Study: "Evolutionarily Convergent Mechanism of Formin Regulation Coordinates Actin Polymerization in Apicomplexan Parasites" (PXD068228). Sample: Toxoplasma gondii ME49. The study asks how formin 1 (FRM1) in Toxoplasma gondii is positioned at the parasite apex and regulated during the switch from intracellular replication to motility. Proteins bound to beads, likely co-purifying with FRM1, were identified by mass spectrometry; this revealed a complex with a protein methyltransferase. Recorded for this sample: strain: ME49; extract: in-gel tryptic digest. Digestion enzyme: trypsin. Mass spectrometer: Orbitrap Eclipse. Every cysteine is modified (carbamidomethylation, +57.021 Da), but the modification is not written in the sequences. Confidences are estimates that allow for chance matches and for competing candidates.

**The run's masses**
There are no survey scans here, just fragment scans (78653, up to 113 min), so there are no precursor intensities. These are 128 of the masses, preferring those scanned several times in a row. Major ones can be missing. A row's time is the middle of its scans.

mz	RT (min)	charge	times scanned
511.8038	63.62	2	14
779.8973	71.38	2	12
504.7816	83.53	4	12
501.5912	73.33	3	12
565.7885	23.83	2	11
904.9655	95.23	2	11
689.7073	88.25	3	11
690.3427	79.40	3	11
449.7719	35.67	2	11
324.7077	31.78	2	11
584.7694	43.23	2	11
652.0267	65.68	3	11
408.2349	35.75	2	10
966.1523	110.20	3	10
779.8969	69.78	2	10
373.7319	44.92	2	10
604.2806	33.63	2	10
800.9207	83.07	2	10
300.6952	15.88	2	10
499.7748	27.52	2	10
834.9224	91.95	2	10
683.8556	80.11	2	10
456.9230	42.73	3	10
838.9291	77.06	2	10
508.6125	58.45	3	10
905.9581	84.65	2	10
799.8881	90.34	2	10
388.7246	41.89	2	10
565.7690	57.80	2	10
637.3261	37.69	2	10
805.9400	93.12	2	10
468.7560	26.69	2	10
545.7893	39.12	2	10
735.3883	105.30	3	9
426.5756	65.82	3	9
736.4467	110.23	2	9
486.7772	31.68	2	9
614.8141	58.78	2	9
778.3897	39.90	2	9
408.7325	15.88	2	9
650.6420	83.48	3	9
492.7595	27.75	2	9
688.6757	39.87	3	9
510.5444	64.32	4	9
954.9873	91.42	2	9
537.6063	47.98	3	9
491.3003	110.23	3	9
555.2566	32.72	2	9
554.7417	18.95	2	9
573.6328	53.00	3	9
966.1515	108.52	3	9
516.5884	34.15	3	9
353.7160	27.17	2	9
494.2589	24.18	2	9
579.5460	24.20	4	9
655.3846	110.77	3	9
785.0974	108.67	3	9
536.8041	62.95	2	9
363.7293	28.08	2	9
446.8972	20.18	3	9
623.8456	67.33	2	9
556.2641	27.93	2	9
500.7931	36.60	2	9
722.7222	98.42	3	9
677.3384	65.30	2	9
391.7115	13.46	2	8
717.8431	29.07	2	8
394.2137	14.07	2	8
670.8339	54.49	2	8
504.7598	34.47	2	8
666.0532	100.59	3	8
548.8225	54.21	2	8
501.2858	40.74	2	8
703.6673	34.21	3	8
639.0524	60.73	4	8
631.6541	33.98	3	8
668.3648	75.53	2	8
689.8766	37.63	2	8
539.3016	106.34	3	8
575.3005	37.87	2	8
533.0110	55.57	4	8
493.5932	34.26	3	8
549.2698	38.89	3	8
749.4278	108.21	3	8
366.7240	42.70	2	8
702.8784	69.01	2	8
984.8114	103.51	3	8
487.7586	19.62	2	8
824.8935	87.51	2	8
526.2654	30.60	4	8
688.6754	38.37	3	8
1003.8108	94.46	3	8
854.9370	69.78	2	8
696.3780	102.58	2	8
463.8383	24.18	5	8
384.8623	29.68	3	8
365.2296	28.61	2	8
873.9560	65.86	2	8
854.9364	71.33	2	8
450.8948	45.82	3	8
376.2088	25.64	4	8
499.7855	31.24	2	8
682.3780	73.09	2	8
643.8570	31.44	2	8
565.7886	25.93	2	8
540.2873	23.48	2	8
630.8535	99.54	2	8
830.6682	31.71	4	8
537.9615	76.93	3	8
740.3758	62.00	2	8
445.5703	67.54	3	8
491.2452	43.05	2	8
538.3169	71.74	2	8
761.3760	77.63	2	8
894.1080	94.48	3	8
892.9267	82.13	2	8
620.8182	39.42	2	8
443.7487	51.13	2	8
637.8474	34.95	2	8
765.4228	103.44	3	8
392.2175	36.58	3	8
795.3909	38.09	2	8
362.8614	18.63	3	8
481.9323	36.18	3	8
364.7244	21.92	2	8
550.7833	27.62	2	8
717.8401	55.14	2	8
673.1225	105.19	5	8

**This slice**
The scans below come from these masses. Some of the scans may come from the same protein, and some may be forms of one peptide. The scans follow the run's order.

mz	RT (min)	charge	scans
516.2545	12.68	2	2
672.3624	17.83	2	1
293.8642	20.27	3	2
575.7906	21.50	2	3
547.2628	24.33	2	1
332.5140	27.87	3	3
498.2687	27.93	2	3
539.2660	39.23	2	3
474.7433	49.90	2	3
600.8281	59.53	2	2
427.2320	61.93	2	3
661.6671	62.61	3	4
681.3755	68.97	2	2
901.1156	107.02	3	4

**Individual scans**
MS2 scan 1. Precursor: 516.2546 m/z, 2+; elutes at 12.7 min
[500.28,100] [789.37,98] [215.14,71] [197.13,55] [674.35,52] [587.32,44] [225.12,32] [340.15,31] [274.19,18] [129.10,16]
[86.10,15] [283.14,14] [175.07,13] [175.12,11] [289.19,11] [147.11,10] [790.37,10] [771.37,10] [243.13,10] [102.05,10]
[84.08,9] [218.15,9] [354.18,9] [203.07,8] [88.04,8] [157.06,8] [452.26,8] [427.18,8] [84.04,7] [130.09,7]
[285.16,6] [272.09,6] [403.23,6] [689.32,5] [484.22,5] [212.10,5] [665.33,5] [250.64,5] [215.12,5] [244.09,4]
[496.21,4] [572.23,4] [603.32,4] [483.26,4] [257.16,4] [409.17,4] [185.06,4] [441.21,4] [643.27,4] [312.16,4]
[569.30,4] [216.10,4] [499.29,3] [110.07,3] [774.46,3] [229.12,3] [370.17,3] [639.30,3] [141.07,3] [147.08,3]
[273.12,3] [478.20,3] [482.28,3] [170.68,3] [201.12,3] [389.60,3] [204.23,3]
Peaks accounted for: 147.11: y1 +K | 218.15: y2 +A | 289.19: y3 +A | 403.23: y4 +N | 500.28: y5 +P | 250.64: y5++ | 587.32: y6 +S | 674.35: y7 +S | 789.37: y8 +D | 243.13: b2 +EL | 129.10: y1-H2O | 130.09: y1-NH3 | 201.12: y2-NH3 | 483.26: y5-NH3 | 569.30: y6-H2O | 285.16: y6-H2O++ | 771.37: y8-H2O | 225.12: b2-H2O | 340.15: b3-H2O | 427.18: b4-H2O | 102.05: a1 | 215.14: a2 | 147.08: internal-SS-CO | 157.06: internal-SS-H2O | 175.07: internal-SS | 185.06: internal-DS-H2O | 203.07: internal-DS | 212.10: internal-PN | 229.12: internal-LD | 283.14: internal-PNA | 354.18: internal-PNAA | 370.17: internal-SPNA | 84.04: immonium E-H2O | 84.08: immonium K-NH3 | 86.10: immonium L/I | 88.04: immonium D
Match: ELDSSPNAAK (secure, 99%)
Protein: ATPase, AAA family protein (TGME49_234420, A0A125YNK2)

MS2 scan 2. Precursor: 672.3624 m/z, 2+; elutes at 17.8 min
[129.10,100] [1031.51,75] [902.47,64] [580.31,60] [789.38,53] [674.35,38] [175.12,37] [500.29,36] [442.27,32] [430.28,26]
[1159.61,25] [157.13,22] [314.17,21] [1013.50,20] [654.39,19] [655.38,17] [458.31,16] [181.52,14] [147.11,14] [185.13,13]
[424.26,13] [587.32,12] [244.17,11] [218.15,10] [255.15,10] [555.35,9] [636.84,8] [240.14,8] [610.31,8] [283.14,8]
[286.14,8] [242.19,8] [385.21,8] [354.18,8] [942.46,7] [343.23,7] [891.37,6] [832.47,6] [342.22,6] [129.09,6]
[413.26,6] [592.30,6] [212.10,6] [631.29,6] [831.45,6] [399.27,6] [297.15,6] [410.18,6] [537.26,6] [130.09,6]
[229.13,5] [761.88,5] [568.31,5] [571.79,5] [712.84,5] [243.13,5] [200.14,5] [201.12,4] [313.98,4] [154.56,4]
Compared with scan 1, this peptide measures about 312.22 Da heavier. The peaks in common include that scan's y1, y2, y5, y6, y7 and y8. Moved by the same mass: that scan's b2 to 555.35 (b5 here).
Peaks accounted for: 147.11: y1 +K | 218.15: y2 +A | 500.29: y5 +PNA | 587.32: y6 +S | 674.35: y7 +S | 789.38: y8 +D | 902.47: y9 +L | 1031.51: y10 +E | 1159.61: y11 +K | 580.31: y11++ | 636.84: y12++ +L | 185.13: b2 +AL | 442.27: b4 +KE | 555.35: b5 +L | 129.10: y1-H2O | 130.09: y1-NH3 | 200.14: y2-H2O | 201.12: y2-NH3 | 1013.50: y10-H2O | 571.79: y11-NH3++ | 424.26: b4-H2O | 157.13: a2 | 212.10: internal-PN | 242.19: internal-LK | 243.13: internal-EL | 283.14: internal-PNA | 354.18: internal-PNAA
Match: ALKELDSSPNAAK (secure, 99%)
Protein: ATPase, AAA family protein (TGME49_234420, A0A125YNK2)

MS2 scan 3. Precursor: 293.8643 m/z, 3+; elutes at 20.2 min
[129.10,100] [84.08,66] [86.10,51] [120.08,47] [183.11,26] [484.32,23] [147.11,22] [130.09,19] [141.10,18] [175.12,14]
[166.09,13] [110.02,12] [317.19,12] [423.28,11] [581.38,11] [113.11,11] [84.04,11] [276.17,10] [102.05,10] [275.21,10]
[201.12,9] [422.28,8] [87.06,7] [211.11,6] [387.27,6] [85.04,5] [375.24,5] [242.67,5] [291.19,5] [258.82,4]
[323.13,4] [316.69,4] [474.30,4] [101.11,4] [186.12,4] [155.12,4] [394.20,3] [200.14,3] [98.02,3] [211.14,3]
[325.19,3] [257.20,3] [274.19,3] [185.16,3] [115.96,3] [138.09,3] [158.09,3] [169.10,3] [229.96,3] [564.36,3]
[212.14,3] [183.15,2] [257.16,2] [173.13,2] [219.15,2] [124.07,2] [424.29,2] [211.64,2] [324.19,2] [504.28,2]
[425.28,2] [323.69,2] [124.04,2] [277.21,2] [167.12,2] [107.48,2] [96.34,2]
Peaks accounted for: 175.12: y1 +R | 274.19: y2 +V | 387.27: y3 +L | 484.32: y4 +P | 242.67: y4++ | 581.38: y5 +P | 291.19: y5++ | 158.09: y1-NH3 | 257.16: y2-NH3 | 564.36: y5-NH3 | 375.24: y7-NH3++ | 141.10: b3-H2O++ | 84.08: immonium K-NH3 | 86.10: immonium L/I | 101.11: immonium K
Match: LGKPPLVR (secure, 99%)
Protein: ATPase, AAA family protein (TGME49_234420, A0A125YNK2)

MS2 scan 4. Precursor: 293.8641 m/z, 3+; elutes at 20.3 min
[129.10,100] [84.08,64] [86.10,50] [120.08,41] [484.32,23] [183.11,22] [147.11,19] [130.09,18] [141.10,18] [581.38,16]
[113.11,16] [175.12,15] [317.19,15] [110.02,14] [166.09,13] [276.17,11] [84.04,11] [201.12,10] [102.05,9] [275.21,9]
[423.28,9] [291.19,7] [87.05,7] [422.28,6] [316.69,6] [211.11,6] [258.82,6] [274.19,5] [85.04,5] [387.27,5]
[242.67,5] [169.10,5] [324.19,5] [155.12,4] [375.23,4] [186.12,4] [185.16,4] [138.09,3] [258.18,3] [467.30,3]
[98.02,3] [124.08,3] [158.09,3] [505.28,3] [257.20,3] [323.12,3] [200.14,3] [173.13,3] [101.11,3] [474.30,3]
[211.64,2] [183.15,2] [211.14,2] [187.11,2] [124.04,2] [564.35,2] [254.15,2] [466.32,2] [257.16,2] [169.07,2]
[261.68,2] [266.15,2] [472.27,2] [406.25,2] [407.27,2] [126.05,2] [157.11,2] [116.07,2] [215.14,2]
Same precursor as scan 3 and at about the same time. The peaks in common include scan 3's y1, y2, y3, y4, y4++, y5 and y5++.
Peaks accounted for: 175.12: y1 +R | 274.19: y2 +V | 387.27: y3 +L | 484.32: y4 +P | 242.67: y4++ | 581.38: y5 +P | 291.19: y5++ | 157.11: y1-H2O | 158.09: y1-NH3 | 257.16: y2-NH3 | 467.30: y4-NH3 | 564.35: y5-NH3 | 375.23: y7-NH3++ | 141.10: b3-H2O++ | 407.27: internal-PPLV | 84.08: immonium K-NH3 | 86.10: immonium L/I | 101.11: immonium K
Match: LGKPPLVR (secure, 99%)
Protein: ATPase, AAA family protein (TGME49_234420, A0A125YNK2)

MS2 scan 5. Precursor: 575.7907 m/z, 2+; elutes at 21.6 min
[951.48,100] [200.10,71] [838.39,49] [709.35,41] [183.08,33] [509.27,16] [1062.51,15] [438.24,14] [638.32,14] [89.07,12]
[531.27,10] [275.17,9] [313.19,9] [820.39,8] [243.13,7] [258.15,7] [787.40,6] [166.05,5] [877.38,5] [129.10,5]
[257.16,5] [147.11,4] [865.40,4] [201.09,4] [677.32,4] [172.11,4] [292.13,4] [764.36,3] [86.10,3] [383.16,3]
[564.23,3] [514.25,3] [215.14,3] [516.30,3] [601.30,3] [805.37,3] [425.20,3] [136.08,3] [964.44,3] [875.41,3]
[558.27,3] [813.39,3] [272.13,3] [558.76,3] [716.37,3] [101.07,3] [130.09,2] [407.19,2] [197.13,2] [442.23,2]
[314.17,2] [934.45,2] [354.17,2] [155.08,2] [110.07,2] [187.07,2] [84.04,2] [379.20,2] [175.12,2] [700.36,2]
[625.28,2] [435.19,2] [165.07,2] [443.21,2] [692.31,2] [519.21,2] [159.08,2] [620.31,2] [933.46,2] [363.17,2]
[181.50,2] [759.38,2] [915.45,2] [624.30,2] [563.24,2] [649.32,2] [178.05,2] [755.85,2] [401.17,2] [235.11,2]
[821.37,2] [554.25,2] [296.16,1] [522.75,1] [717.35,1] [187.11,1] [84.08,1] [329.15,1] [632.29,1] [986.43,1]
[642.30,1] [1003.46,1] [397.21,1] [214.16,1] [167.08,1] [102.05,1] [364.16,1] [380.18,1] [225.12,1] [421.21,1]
Peaks accounted for: 147.11: y1 +K | 275.17: y2 +Q | 438.24: y3 +Y | 509.27: y4 +A | 638.32: y5 +E | 709.35: y6 +A | 838.39: y7 +E | 951.48: y8 +L | 200.10: b2 +AQ | 313.19: b3 +L | 442.23: b4 +E | 642.30: b6 +AE | 129.10: y1-H2O | 130.09: y1-NH3 | 257.16: y2-H2O | 258.15: y2-NH3 | 620.31: y5-H2O | 820.39: y7-H2O | 821.37: y7-NH3 | 934.45: y8-NH3 | 1062.51: y9-NH3 | 531.27: y9-H2O++ | 183.08: b2-NH3 | 296.16: b3-NH3 | 425.20: b4-NH3 | 624.30: b6-H2O | 625.28: b6-NH3 | 172.11: a2 | 201.09: internal-EA | 215.14: internal-LE-CO | 225.12: internal-LE-H2O | 235.11: internal-AY | 243.13: internal-LE | 272.13: internal-AEA | 292.13: internal-YQ | 314.17: internal-LEA | 363.17: internal-AYQ | 401.17: internal-EAEA | 435.19: internal-AEAY | 443.21: internal-LEAE | 84.04: immonium E-H2O | 84.08: immonium K-NH3 | 86.10: immonium L/I | 101.07: immonium Q | 102.05: immonium E | 136.08: immonium Y
Match: AQLEAEAYQK (secure, 99%)
Protein: ATPase, AAA family protein (TGME49_234420, A0A125YNK2)

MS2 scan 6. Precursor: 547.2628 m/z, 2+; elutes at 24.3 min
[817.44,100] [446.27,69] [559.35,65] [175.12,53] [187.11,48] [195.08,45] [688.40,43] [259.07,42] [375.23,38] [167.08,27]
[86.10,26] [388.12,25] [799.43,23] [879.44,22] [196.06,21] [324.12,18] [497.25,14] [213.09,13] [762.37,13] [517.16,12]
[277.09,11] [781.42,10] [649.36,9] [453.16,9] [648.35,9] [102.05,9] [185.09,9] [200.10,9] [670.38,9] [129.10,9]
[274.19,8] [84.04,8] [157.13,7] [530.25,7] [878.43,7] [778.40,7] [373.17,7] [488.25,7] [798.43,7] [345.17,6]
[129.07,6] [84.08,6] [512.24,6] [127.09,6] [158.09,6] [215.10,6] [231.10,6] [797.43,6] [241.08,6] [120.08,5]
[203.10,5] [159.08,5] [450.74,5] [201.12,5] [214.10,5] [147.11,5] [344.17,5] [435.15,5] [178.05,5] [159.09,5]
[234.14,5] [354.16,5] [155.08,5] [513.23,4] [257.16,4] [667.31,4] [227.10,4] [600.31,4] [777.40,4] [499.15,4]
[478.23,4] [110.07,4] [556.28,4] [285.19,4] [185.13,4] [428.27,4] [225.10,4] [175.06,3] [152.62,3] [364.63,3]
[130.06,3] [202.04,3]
Peaks accounted for: 175.12: y1 +R | 274.19: y2 +V | 375.23: y3 +T | 446.27: y4 +A | 559.35: y5 +L | 688.40: y6 +E | 817.44: y7 +E | 277.09: b2 +EM[Oxidation] | 158.09: y1-NH3 | 257.16: y2-NH3 | 428.27: y4-H2O | 670.38: y6-H2O | 799.43: y7-H2O | 213.09: b2-CH4SO | 259.07: b2-H2O | 388.12: b3-H2O | 517.16: b4-H2O | 102.05: a1 | 157.13: internal-LA-CO | 185.13: internal-LA | 201.12: internal-TV | 84.04: immonium E-H2O | 86.10: immonium L/I
Match: EM[Oxidation]EELATVR (secure, 99%)
Protein: ATPase, AAA family protein (TGME49_234420, A0A125YNK2)

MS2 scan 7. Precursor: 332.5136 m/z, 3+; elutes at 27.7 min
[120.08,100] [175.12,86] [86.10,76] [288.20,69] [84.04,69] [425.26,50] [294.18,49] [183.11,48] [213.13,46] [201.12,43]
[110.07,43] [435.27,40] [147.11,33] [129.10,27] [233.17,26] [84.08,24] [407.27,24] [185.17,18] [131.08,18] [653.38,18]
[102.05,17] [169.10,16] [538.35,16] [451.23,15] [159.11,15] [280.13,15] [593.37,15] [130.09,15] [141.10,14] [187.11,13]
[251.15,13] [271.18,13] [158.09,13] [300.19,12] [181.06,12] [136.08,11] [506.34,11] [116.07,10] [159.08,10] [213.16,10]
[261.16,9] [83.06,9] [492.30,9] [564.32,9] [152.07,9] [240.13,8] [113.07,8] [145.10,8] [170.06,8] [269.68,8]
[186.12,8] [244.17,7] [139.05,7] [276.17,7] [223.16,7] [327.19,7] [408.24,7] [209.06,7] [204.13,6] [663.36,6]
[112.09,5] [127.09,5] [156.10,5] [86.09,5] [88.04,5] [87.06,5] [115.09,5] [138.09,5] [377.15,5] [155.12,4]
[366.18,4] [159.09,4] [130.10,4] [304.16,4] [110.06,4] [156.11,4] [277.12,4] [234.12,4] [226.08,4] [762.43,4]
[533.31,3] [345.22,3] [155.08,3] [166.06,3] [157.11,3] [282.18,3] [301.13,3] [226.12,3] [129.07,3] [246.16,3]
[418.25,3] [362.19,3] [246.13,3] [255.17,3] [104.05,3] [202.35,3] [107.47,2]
Peaks accounted for: 175.12: y1 +R | 288.20: y2 +L | 425.26: y3 +H | 213.13: y3++ | 538.35: y4 +I | 269.68: y4++ | 653.38: y5 +D | 327.19: y5++ | 157.11: y1-H2O | 158.09: y1-NH3 | 271.18: y2-NH3 | 408.24: y3-NH3 | 261.16: y4-NH3++ | 226.08: b2-H2O | 102.05: a1 | 366.18: internal-DIH | 84.04: immonium E-H2O | 86.10: immonium L/I | 87.06: immonium N | 88.04: immonium D | 110.07: immonium H | 112.09: immonium R-NH3
Match: ENVDIHLR (secure, 99%)
Protein: ATPase, AAA family protein (TGME49_234420, A0A125YNK2)

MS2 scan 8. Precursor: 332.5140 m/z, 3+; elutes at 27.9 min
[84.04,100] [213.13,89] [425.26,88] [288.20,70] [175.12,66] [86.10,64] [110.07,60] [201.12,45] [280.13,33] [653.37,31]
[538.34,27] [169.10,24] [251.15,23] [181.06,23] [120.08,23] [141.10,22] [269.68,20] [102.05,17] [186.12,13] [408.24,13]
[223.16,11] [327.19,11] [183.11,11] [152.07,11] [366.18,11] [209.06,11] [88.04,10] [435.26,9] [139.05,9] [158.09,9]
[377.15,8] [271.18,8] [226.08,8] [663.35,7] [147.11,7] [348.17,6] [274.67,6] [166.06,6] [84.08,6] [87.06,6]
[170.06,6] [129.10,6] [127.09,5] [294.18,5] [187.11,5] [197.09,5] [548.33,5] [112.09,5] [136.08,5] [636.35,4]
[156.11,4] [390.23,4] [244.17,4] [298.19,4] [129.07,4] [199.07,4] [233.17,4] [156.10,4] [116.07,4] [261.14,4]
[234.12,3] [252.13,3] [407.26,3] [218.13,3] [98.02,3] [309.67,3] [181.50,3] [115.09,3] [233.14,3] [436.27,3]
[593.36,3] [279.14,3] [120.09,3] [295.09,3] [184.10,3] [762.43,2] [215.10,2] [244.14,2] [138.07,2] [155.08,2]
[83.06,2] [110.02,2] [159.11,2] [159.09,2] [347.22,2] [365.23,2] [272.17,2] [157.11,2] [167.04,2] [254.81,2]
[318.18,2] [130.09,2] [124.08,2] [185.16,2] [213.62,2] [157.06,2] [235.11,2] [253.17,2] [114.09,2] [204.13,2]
Same precursor as scan 7 and at about the same time. The peaks in common include that scan's y1, y2, y3, y3++, y4, y4++, y5 and y5++.
Peaks accounted for: 175.12: y1 +R | 288.20: y2 +L | 425.26: y3 +H | 213.13: y3++ | 538.34: y4 +I | 269.68: y4++ | 653.37: y5 +D | 327.19: y5++ | 157.11: y1-H2O | 158.09: y1-NH3 | 271.18: y2-NH3 | 408.24: y3-NH3 | 636.35: y5-NH3 | 318.18: y5-H2O++ | 226.08: b2-H2O | 102.05: a1 | 187.11: internal-VD-CO | 215.10: internal-VD | 223.16: internal-IH-CO | 251.15: internal-IH | 366.18: internal-DIH | 84.04: immonium E-H2O | 86.10: immonium L/I | 87.06: immonium N | 88.04: immonium D | 110.07: immonium H | 112.09: immonium R-NH3
Match: ENVDIHLR (secure, 99%)
Protein: ATPase, AAA family protein (TGME49_234420, A0A125YNK2)

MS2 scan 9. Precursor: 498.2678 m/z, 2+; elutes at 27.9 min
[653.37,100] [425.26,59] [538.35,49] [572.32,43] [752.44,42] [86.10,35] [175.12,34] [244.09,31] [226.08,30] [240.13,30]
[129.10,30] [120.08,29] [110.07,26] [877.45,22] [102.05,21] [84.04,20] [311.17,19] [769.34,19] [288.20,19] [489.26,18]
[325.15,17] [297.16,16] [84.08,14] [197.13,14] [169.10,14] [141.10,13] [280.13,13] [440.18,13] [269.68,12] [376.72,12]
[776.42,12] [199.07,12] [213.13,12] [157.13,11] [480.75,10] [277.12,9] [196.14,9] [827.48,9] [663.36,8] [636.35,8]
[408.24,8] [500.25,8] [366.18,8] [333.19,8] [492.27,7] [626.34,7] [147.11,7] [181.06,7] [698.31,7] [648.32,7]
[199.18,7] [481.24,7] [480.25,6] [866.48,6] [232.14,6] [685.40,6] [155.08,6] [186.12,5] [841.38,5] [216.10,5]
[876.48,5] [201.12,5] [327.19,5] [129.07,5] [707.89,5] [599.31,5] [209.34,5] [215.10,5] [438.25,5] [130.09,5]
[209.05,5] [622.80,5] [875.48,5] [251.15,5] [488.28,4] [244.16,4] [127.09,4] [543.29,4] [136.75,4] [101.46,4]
Same neutral mass as scan 8, in a different charge state and at about the same time. Shared peaks include that scan's y1, y2, y3, y4, y4++, y5 and y5++.
Peaks accounted for: 175.12: y1 +R | 288.20: y2 +L | 425.26: y3 +H | 538.35: y4 +I | 269.68: y4++ | 653.37: y5 +D | 327.19: y5++ | 752.44: y6 +V | 376.72: y6++ | 866.48: y7 +N | 244.09: b2 +EN | 408.24: y3-NH3 | 636.35: y5-NH3 | 226.08: b2-H2O | 325.15: b3-H2O | 440.18: b4-H2O | 102.05: a1 | 216.10: a2 | 489.26: precursor-H2O++ | 215.10: internal-VD | 251.15: internal-IH | 366.18: internal-DIH | 84.04: immonium E-H2O | 86.10: immonium L/I | 110.07: immonium H
Match: ENVDIHLR (secure, 99%)
Protein: ATPase, AAA family protein (TGME49_234420, A0A125YNK2)

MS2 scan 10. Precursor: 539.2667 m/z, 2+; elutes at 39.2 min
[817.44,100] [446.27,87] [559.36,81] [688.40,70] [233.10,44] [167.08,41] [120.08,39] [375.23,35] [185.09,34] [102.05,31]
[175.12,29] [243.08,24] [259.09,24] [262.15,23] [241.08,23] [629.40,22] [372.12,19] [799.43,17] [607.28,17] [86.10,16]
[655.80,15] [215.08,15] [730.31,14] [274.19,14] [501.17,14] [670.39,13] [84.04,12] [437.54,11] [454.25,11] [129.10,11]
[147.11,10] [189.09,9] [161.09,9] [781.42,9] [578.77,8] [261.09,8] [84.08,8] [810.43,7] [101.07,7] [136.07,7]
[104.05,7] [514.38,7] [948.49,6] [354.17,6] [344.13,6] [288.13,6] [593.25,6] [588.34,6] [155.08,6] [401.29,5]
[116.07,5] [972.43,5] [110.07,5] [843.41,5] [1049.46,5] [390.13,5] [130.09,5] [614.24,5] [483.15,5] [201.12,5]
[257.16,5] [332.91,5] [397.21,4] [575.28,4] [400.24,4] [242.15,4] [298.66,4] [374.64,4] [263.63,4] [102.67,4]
Relative to scan 6, this peptide measures about 15.99 Da lighter. The peaks in common include scan 6's y1, y2, y3, y4, y5, y6 and y7. Shifted by that mass: that scan's b2 to 261.09.
Peaks accounted for: 175.12: y1 +R | 274.19: y2 +V | 375.23: y3 +T | 446.27: y4 +A | 559.36: y5 +L | 688.40: y6 +E | 817.44: y7 +E | 948.49: y8 +M | 261.09: b2 +EM | 390.13: b3 +E | 257.16: y2-NH3 | 670.39: y6-H2O | 799.43: y7-H2O | 243.08: b2-H2O | 372.12: b3-H2O | 501.17: b4-H2O | 614.24: b5-H2O | 102.05: a1 | 233.10: a2 | 201.12: internal-TV | 241.08: internal-EE-H2O | 259.09: internal-EE | 84.04: immonium E-H2O | 86.10: immonium L/I | 104.05: immonium M
Match: EMEELATVR (secure, 99%)
Protein: ATPase, AAA family protein (TGME49_234420, A0A125YNK2)

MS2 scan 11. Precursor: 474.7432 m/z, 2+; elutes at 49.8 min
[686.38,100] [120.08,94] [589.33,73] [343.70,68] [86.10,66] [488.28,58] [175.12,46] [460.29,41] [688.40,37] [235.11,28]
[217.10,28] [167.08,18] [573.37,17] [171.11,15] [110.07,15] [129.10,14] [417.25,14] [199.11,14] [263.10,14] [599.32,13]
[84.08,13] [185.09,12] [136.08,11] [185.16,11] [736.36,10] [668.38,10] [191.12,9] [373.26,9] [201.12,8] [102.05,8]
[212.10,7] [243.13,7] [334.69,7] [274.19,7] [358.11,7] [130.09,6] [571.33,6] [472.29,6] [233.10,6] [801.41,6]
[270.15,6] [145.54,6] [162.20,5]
Peaks accounted for: 175.12: y1 +R | 417.25: y3 +LE | 488.28: y4 +A | 589.33: y5 +T | 686.38: y6 +P | 343.70: y6++ | 801.41: y7 +D | 263.10: b2 +FD | 668.38: y6-H2O | 334.69: y6-H2O++ | 235.11: a2 | 171.11: internal-PT-CO | 199.11: internal-PT | 243.13: internal-LE | 270.15: internal-PTA | 86.10: immonium L/I | 102.05: immonium E | 120.08: immonium F
Match: FDPTALER (secure, 99%)
Protein: ATPase, AAA family protein (TGME49_234420, A0A125YNK2)

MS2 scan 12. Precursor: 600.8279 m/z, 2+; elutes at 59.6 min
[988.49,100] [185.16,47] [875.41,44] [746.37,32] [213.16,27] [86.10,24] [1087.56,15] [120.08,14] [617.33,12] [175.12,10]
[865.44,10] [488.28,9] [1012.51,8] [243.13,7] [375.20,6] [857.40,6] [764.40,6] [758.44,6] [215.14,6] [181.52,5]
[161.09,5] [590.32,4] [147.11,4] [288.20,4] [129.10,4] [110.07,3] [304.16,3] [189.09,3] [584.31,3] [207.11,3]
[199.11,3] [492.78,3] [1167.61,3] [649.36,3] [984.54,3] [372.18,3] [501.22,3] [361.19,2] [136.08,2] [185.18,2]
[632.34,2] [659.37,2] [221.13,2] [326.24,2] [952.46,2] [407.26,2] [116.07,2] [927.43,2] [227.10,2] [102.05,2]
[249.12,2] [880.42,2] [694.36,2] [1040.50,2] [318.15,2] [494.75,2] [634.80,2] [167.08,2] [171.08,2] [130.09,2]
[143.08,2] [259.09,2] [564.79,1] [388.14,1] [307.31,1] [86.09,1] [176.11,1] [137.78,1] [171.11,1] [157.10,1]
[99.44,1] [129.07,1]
Peaks accounted for: 175.12: y1 +R | 304.16: y2 +E | 375.20: y3 +A | 488.28: y4 +L | 617.33: y5 +E | 746.37: y6 +E | 875.41: y7 +E | 988.49: y8 +L | 494.75: y8++ | 1087.56: y9 +V | 213.16: b2 +IV | 326.24: b3 +L | 857.40: y7-H2O | 185.16: a2 | 215.14: internal-LE-CO | 243.13: internal-LE | 259.09: internal-EE | 372.18: internal-LEE | 501.22: internal-LEEE | 86.10: immonium L/I | 102.05: immonium E
Match: IVLEEELAER (secure, 99%)
Protein: ATPase, AAA family protein (TGME49_234420, A0A125YNK2)
Probable second peptide in the scan: TSFTDQNFLK [z=2] - 147.11: y1 | 189.09: b2 | 649.36: y5 | 764.40: y6 | 865.44: y7 | 1012.51: y8

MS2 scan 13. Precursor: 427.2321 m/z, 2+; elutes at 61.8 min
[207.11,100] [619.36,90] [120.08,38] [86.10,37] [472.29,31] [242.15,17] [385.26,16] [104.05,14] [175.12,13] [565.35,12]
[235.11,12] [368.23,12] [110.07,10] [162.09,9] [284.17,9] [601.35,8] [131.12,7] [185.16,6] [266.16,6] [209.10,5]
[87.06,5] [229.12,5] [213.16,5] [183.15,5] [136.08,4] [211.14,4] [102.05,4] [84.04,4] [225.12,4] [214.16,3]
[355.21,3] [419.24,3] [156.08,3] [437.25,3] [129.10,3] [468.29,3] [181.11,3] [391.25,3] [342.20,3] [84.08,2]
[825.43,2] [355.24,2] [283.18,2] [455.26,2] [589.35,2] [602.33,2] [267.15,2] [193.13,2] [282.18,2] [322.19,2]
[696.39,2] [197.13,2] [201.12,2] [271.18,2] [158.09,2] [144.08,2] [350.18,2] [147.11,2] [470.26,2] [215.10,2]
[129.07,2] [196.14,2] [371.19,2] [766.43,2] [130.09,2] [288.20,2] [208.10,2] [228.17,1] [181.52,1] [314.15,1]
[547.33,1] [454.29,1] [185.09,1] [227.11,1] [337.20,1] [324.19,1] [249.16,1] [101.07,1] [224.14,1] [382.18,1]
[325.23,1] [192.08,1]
Peaks accounted for: 175.12: y1 +R | 288.20: y2 +L | 385.26: y3 +P | 472.29: y4 +S | 619.36: y5 +F | 766.43: y6 +F | 235.11: b2 +SF | 382.18: b3 +F | 158.09: y1-NH3 | 271.18: y2-NH3 | 368.23: y3-NH3 | 455.26: y4-NH3 | 601.35: y5-H2O | 602.33: y5-NH3 | 207.11: a2 | 183.15: internal-PL-CO | 185.09: internal-SP | 211.14: internal-PL | 86.10: immonium L/I | 120.08: immonium F
Match: SFFSPLR (secure, 99%)
Protein: ATPase, AAA family protein (TGME49_234420, A0A125YNK2)

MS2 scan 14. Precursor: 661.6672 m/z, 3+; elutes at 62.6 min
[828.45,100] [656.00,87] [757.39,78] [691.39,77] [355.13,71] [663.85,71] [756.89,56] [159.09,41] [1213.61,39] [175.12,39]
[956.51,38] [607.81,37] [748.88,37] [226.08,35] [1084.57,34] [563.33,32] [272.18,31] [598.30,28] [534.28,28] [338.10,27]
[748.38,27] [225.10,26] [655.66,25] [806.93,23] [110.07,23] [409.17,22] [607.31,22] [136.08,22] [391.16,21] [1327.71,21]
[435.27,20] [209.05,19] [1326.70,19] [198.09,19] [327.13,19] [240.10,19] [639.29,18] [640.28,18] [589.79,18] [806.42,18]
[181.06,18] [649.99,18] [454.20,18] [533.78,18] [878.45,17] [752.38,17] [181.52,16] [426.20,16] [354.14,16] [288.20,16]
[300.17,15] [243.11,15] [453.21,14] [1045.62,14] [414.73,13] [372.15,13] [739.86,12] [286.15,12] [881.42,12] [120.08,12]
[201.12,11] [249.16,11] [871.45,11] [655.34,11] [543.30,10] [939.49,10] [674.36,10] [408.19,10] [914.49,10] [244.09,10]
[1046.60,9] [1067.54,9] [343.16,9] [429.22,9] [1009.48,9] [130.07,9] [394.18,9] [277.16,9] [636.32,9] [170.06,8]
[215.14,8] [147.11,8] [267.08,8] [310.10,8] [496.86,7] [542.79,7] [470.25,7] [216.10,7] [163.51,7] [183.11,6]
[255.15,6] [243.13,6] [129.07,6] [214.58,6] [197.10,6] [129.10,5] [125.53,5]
Peaks accounted for: 175.12: y1 +R | 288.20: y2 +L | 435.27: y3 +F | 563.33: y4 +Q | 691.39: y5 +Q | 828.45: y6 +H | 414.73: y6++ | 956.51: y7 +Q | 1084.57: y8 +Q | 542.79: y8++ | 1213.61: y9 +E | 607.31: y9++ | 1326.70: y10 +L | 663.85: y10++ | 756.89: y11++ +W | 806.42: y12++ +V | 243.11: b2 +QN | 372.15: b3 +E | 674.36: y5-NH3 | 939.49: y7-NH3 | 1067.54: y8-NH3 | 534.28: y8-NH3++ | 598.30: y9-H2O++ | 655.34: y10-NH3++ | 748.38: y11-NH3++ | 225.10: b2-H2O | 226.08: b2-NH3 | 354.14: b3-H2O | 355.13: b3-NH3 | 453.21: b4-H2O | 454.20: b4-NH3 | 639.29: b5-H2O | 752.38: b6-H2O | 881.42: b7-H2O | 1009.48: b8-H2O | 655.66: precursor-H2O+++ | 656.00: precursor-NH3+++ | 215.14: internal-LE-CO | 243.13: internal-LE | 272.18: internal-WL-CO | 286.15: internal-VW | 300.17: internal-WL | 343.16: internal-NEV | 394.18: internal-QQH | 429.22: internal-WLE | 110.07: immonium H | 120.08: immonium F | 159.09: immonium W | 748.88: y11-NH3++ M+1 | 757.39: y11++ M+1 | 806.93: y12++ M+1 | 1327.71: y10 M+1
Match: QNEVWLEQQHQQFLR (secure, 99%)
Protein: ATPase, AAA family protein (TGME49_234420, A0A125YNK2)

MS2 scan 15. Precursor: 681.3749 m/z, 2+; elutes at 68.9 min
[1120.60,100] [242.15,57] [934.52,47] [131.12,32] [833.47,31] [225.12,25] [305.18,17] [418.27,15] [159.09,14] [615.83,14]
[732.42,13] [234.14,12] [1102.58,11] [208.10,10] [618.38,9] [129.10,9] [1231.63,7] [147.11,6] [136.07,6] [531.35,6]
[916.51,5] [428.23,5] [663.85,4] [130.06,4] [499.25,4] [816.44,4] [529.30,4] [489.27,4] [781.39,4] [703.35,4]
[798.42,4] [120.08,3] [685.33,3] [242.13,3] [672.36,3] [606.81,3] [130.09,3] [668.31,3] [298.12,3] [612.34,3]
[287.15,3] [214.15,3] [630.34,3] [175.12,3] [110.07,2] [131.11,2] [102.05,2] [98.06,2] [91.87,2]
Peaks accounted for: 147.11: y1 +K | 234.14: y2 +S | 305.18: y3 +A | 418.27: y4 +I | 531.35: y5 +L | 618.38: y6 +S | 732.42: y7 +N | 833.47: y8 +T | 934.52: y9 +T | 1120.60: y10 +W | 242.15: b2 +LQ | 428.23: b3 +W | 129.10: y1-H2O | 130.09: y1-NH3 | 816.44: y8-NH3 | 916.51: y9-H2O | 1102.58: y10-H2O | 1231.63: y11-NH3 | 615.83: y11-H2O++ | 225.12: b2-NH3 | 214.15: a2 | 159.09: immonium W
Match: LQWTTNSLIASK (secure, 99%)
Protein: ATPase, AAA family protein (TGME49_234420, A0A125YNK2)

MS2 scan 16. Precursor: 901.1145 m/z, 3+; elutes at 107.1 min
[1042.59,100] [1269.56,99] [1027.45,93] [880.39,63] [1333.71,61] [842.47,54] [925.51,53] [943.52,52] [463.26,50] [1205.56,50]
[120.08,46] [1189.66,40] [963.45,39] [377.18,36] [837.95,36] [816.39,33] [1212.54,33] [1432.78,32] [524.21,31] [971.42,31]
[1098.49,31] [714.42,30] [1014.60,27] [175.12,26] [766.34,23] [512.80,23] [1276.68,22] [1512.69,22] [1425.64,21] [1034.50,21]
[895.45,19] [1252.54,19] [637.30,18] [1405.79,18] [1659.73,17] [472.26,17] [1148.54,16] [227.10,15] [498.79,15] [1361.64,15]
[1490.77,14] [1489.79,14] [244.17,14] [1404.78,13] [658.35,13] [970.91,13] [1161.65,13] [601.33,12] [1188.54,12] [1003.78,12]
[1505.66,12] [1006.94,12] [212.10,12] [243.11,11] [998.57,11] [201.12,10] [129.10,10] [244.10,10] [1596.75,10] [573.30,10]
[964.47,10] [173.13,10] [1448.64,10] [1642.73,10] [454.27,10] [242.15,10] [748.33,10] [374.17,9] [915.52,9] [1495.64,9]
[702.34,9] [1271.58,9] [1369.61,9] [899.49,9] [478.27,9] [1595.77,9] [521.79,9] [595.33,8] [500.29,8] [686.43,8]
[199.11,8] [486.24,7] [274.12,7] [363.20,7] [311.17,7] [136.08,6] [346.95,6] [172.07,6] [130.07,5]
Peaks accounted for: 175.12: y1 +R | 377.18: y3 +SD | 524.21: y4 +M[Oxidation] | 637.30: y5 +L | 766.34: y6 +E | 880.39: y7 +N | 1027.45: y8 +F | 1098.49: y9 +A | 1212.54: y10 +N | 1269.56: y11 +G | 1425.64: y13 +GV | 1512.69: y14 +S | 1659.73: y15 +F | 601.33: b5 | 714.42: b6 +L | 842.47: b7 +Q | 943.52: b8 +T | 472.26: b8++ | 1042.59: b9 +V | 1189.66: b10 +F | 595.33: b10++ | 1276.68: b11 +S | 1333.71: b12 +G | 1432.78: b13 +V | 1489.79: b14 +G | 837.95: b16++ +NA | 573.30: y5-CH4SO | 748.33: y6-H2O | 816.39: y7-CH4SO | 963.45: y8-CH4SO | 1148.54: y10-CH4SO | 1205.56: y11-CH4SO | 1252.54: y11-NH3 | 1361.64: y13-CH4SO | 1495.64: y14-NH3 | 1642.73: y15-NH3 | 925.51: b8-H2O | 463.26: b8-H2O++ | 512.80: b9-H2O++ | 658.35: b12-H2O++ | 915.52: a8 | 1014.60: a9 | 1404.78: a13 | 895.45: precursor-NH3+++ | 172.07: internal-GN | 173.13: internal-TV-CO | 201.12: internal-TV | 242.15: internal-LQ | 243.11: internal-GNA | 244.10: internal-NE | 120.08: immonium F | 1405.79: a13 M+1
Match: TRLETLQTVFSGVGNAFNELM[Oxidation]SDR (secure, 99%)
Protein: ATPase, AAA family protein (TGME49_234420, A0A125YNK2)

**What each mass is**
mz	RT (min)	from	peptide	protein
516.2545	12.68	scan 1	ELDSSPNAAK	ATPase, AAA family protein (A0A125YNK2)
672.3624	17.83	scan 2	ALKELDSSPNAAK	ATPase, AAA family protein (A0A125YNK2)
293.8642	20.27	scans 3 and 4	LGKPPLVR	ATPase, AAA family protein (A0A125YNK2)
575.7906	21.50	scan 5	AQLEAEAYQK	ATPase, AAA family protein (A0A125YNK2)
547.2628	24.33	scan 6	EM[Oxidation]EELATVR	ATPase, AAA family protein (A0A125YNK2)
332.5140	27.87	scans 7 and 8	ENVDIHLR	ATPase, AAA family protein (A0A125YNK2)
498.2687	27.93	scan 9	ENVDIHLR	ATPase, AAA family protein (A0A125YNK2)
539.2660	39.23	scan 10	EMEELATVR	ATPase, AAA family protein (A0A125YNK2)
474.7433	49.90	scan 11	FDPTALER	ATPase, AAA family protein (A0A125YNK2)
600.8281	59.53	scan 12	IVLEEELAER	ATPase, AAA family protein (A0A125YNK2)
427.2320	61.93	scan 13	SFFSPLR	ATPase, AAA family protein (A0A125YNK2)
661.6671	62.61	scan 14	QNEVWLEQQHQQFLR	ATPase, AAA family protein (A0A125YNK2)
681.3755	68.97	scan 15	LQWTTNSLIASK	ATPase, AAA family protein (A0A125YNK2)
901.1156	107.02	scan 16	TRLETLQTVFSGVGNAFNELM[Oxidation]SDR	ATPase, AAA family protein (A0A125YNK2)

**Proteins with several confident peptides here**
- Scans 1, 2, 3, 4, 5, 6, 7, 8, 9, 10, 11, 12, 13, 14, 15 and 16: 12 peptides of ATPase, AAA family protein (TGME49_234420, A0A125YNK2). These scans cover residues 36-43, 47-59, 78-86, 120-129, 137-151, 199-206, 218-241, 276-283, 293-299 and 313-334 of its 588 residues.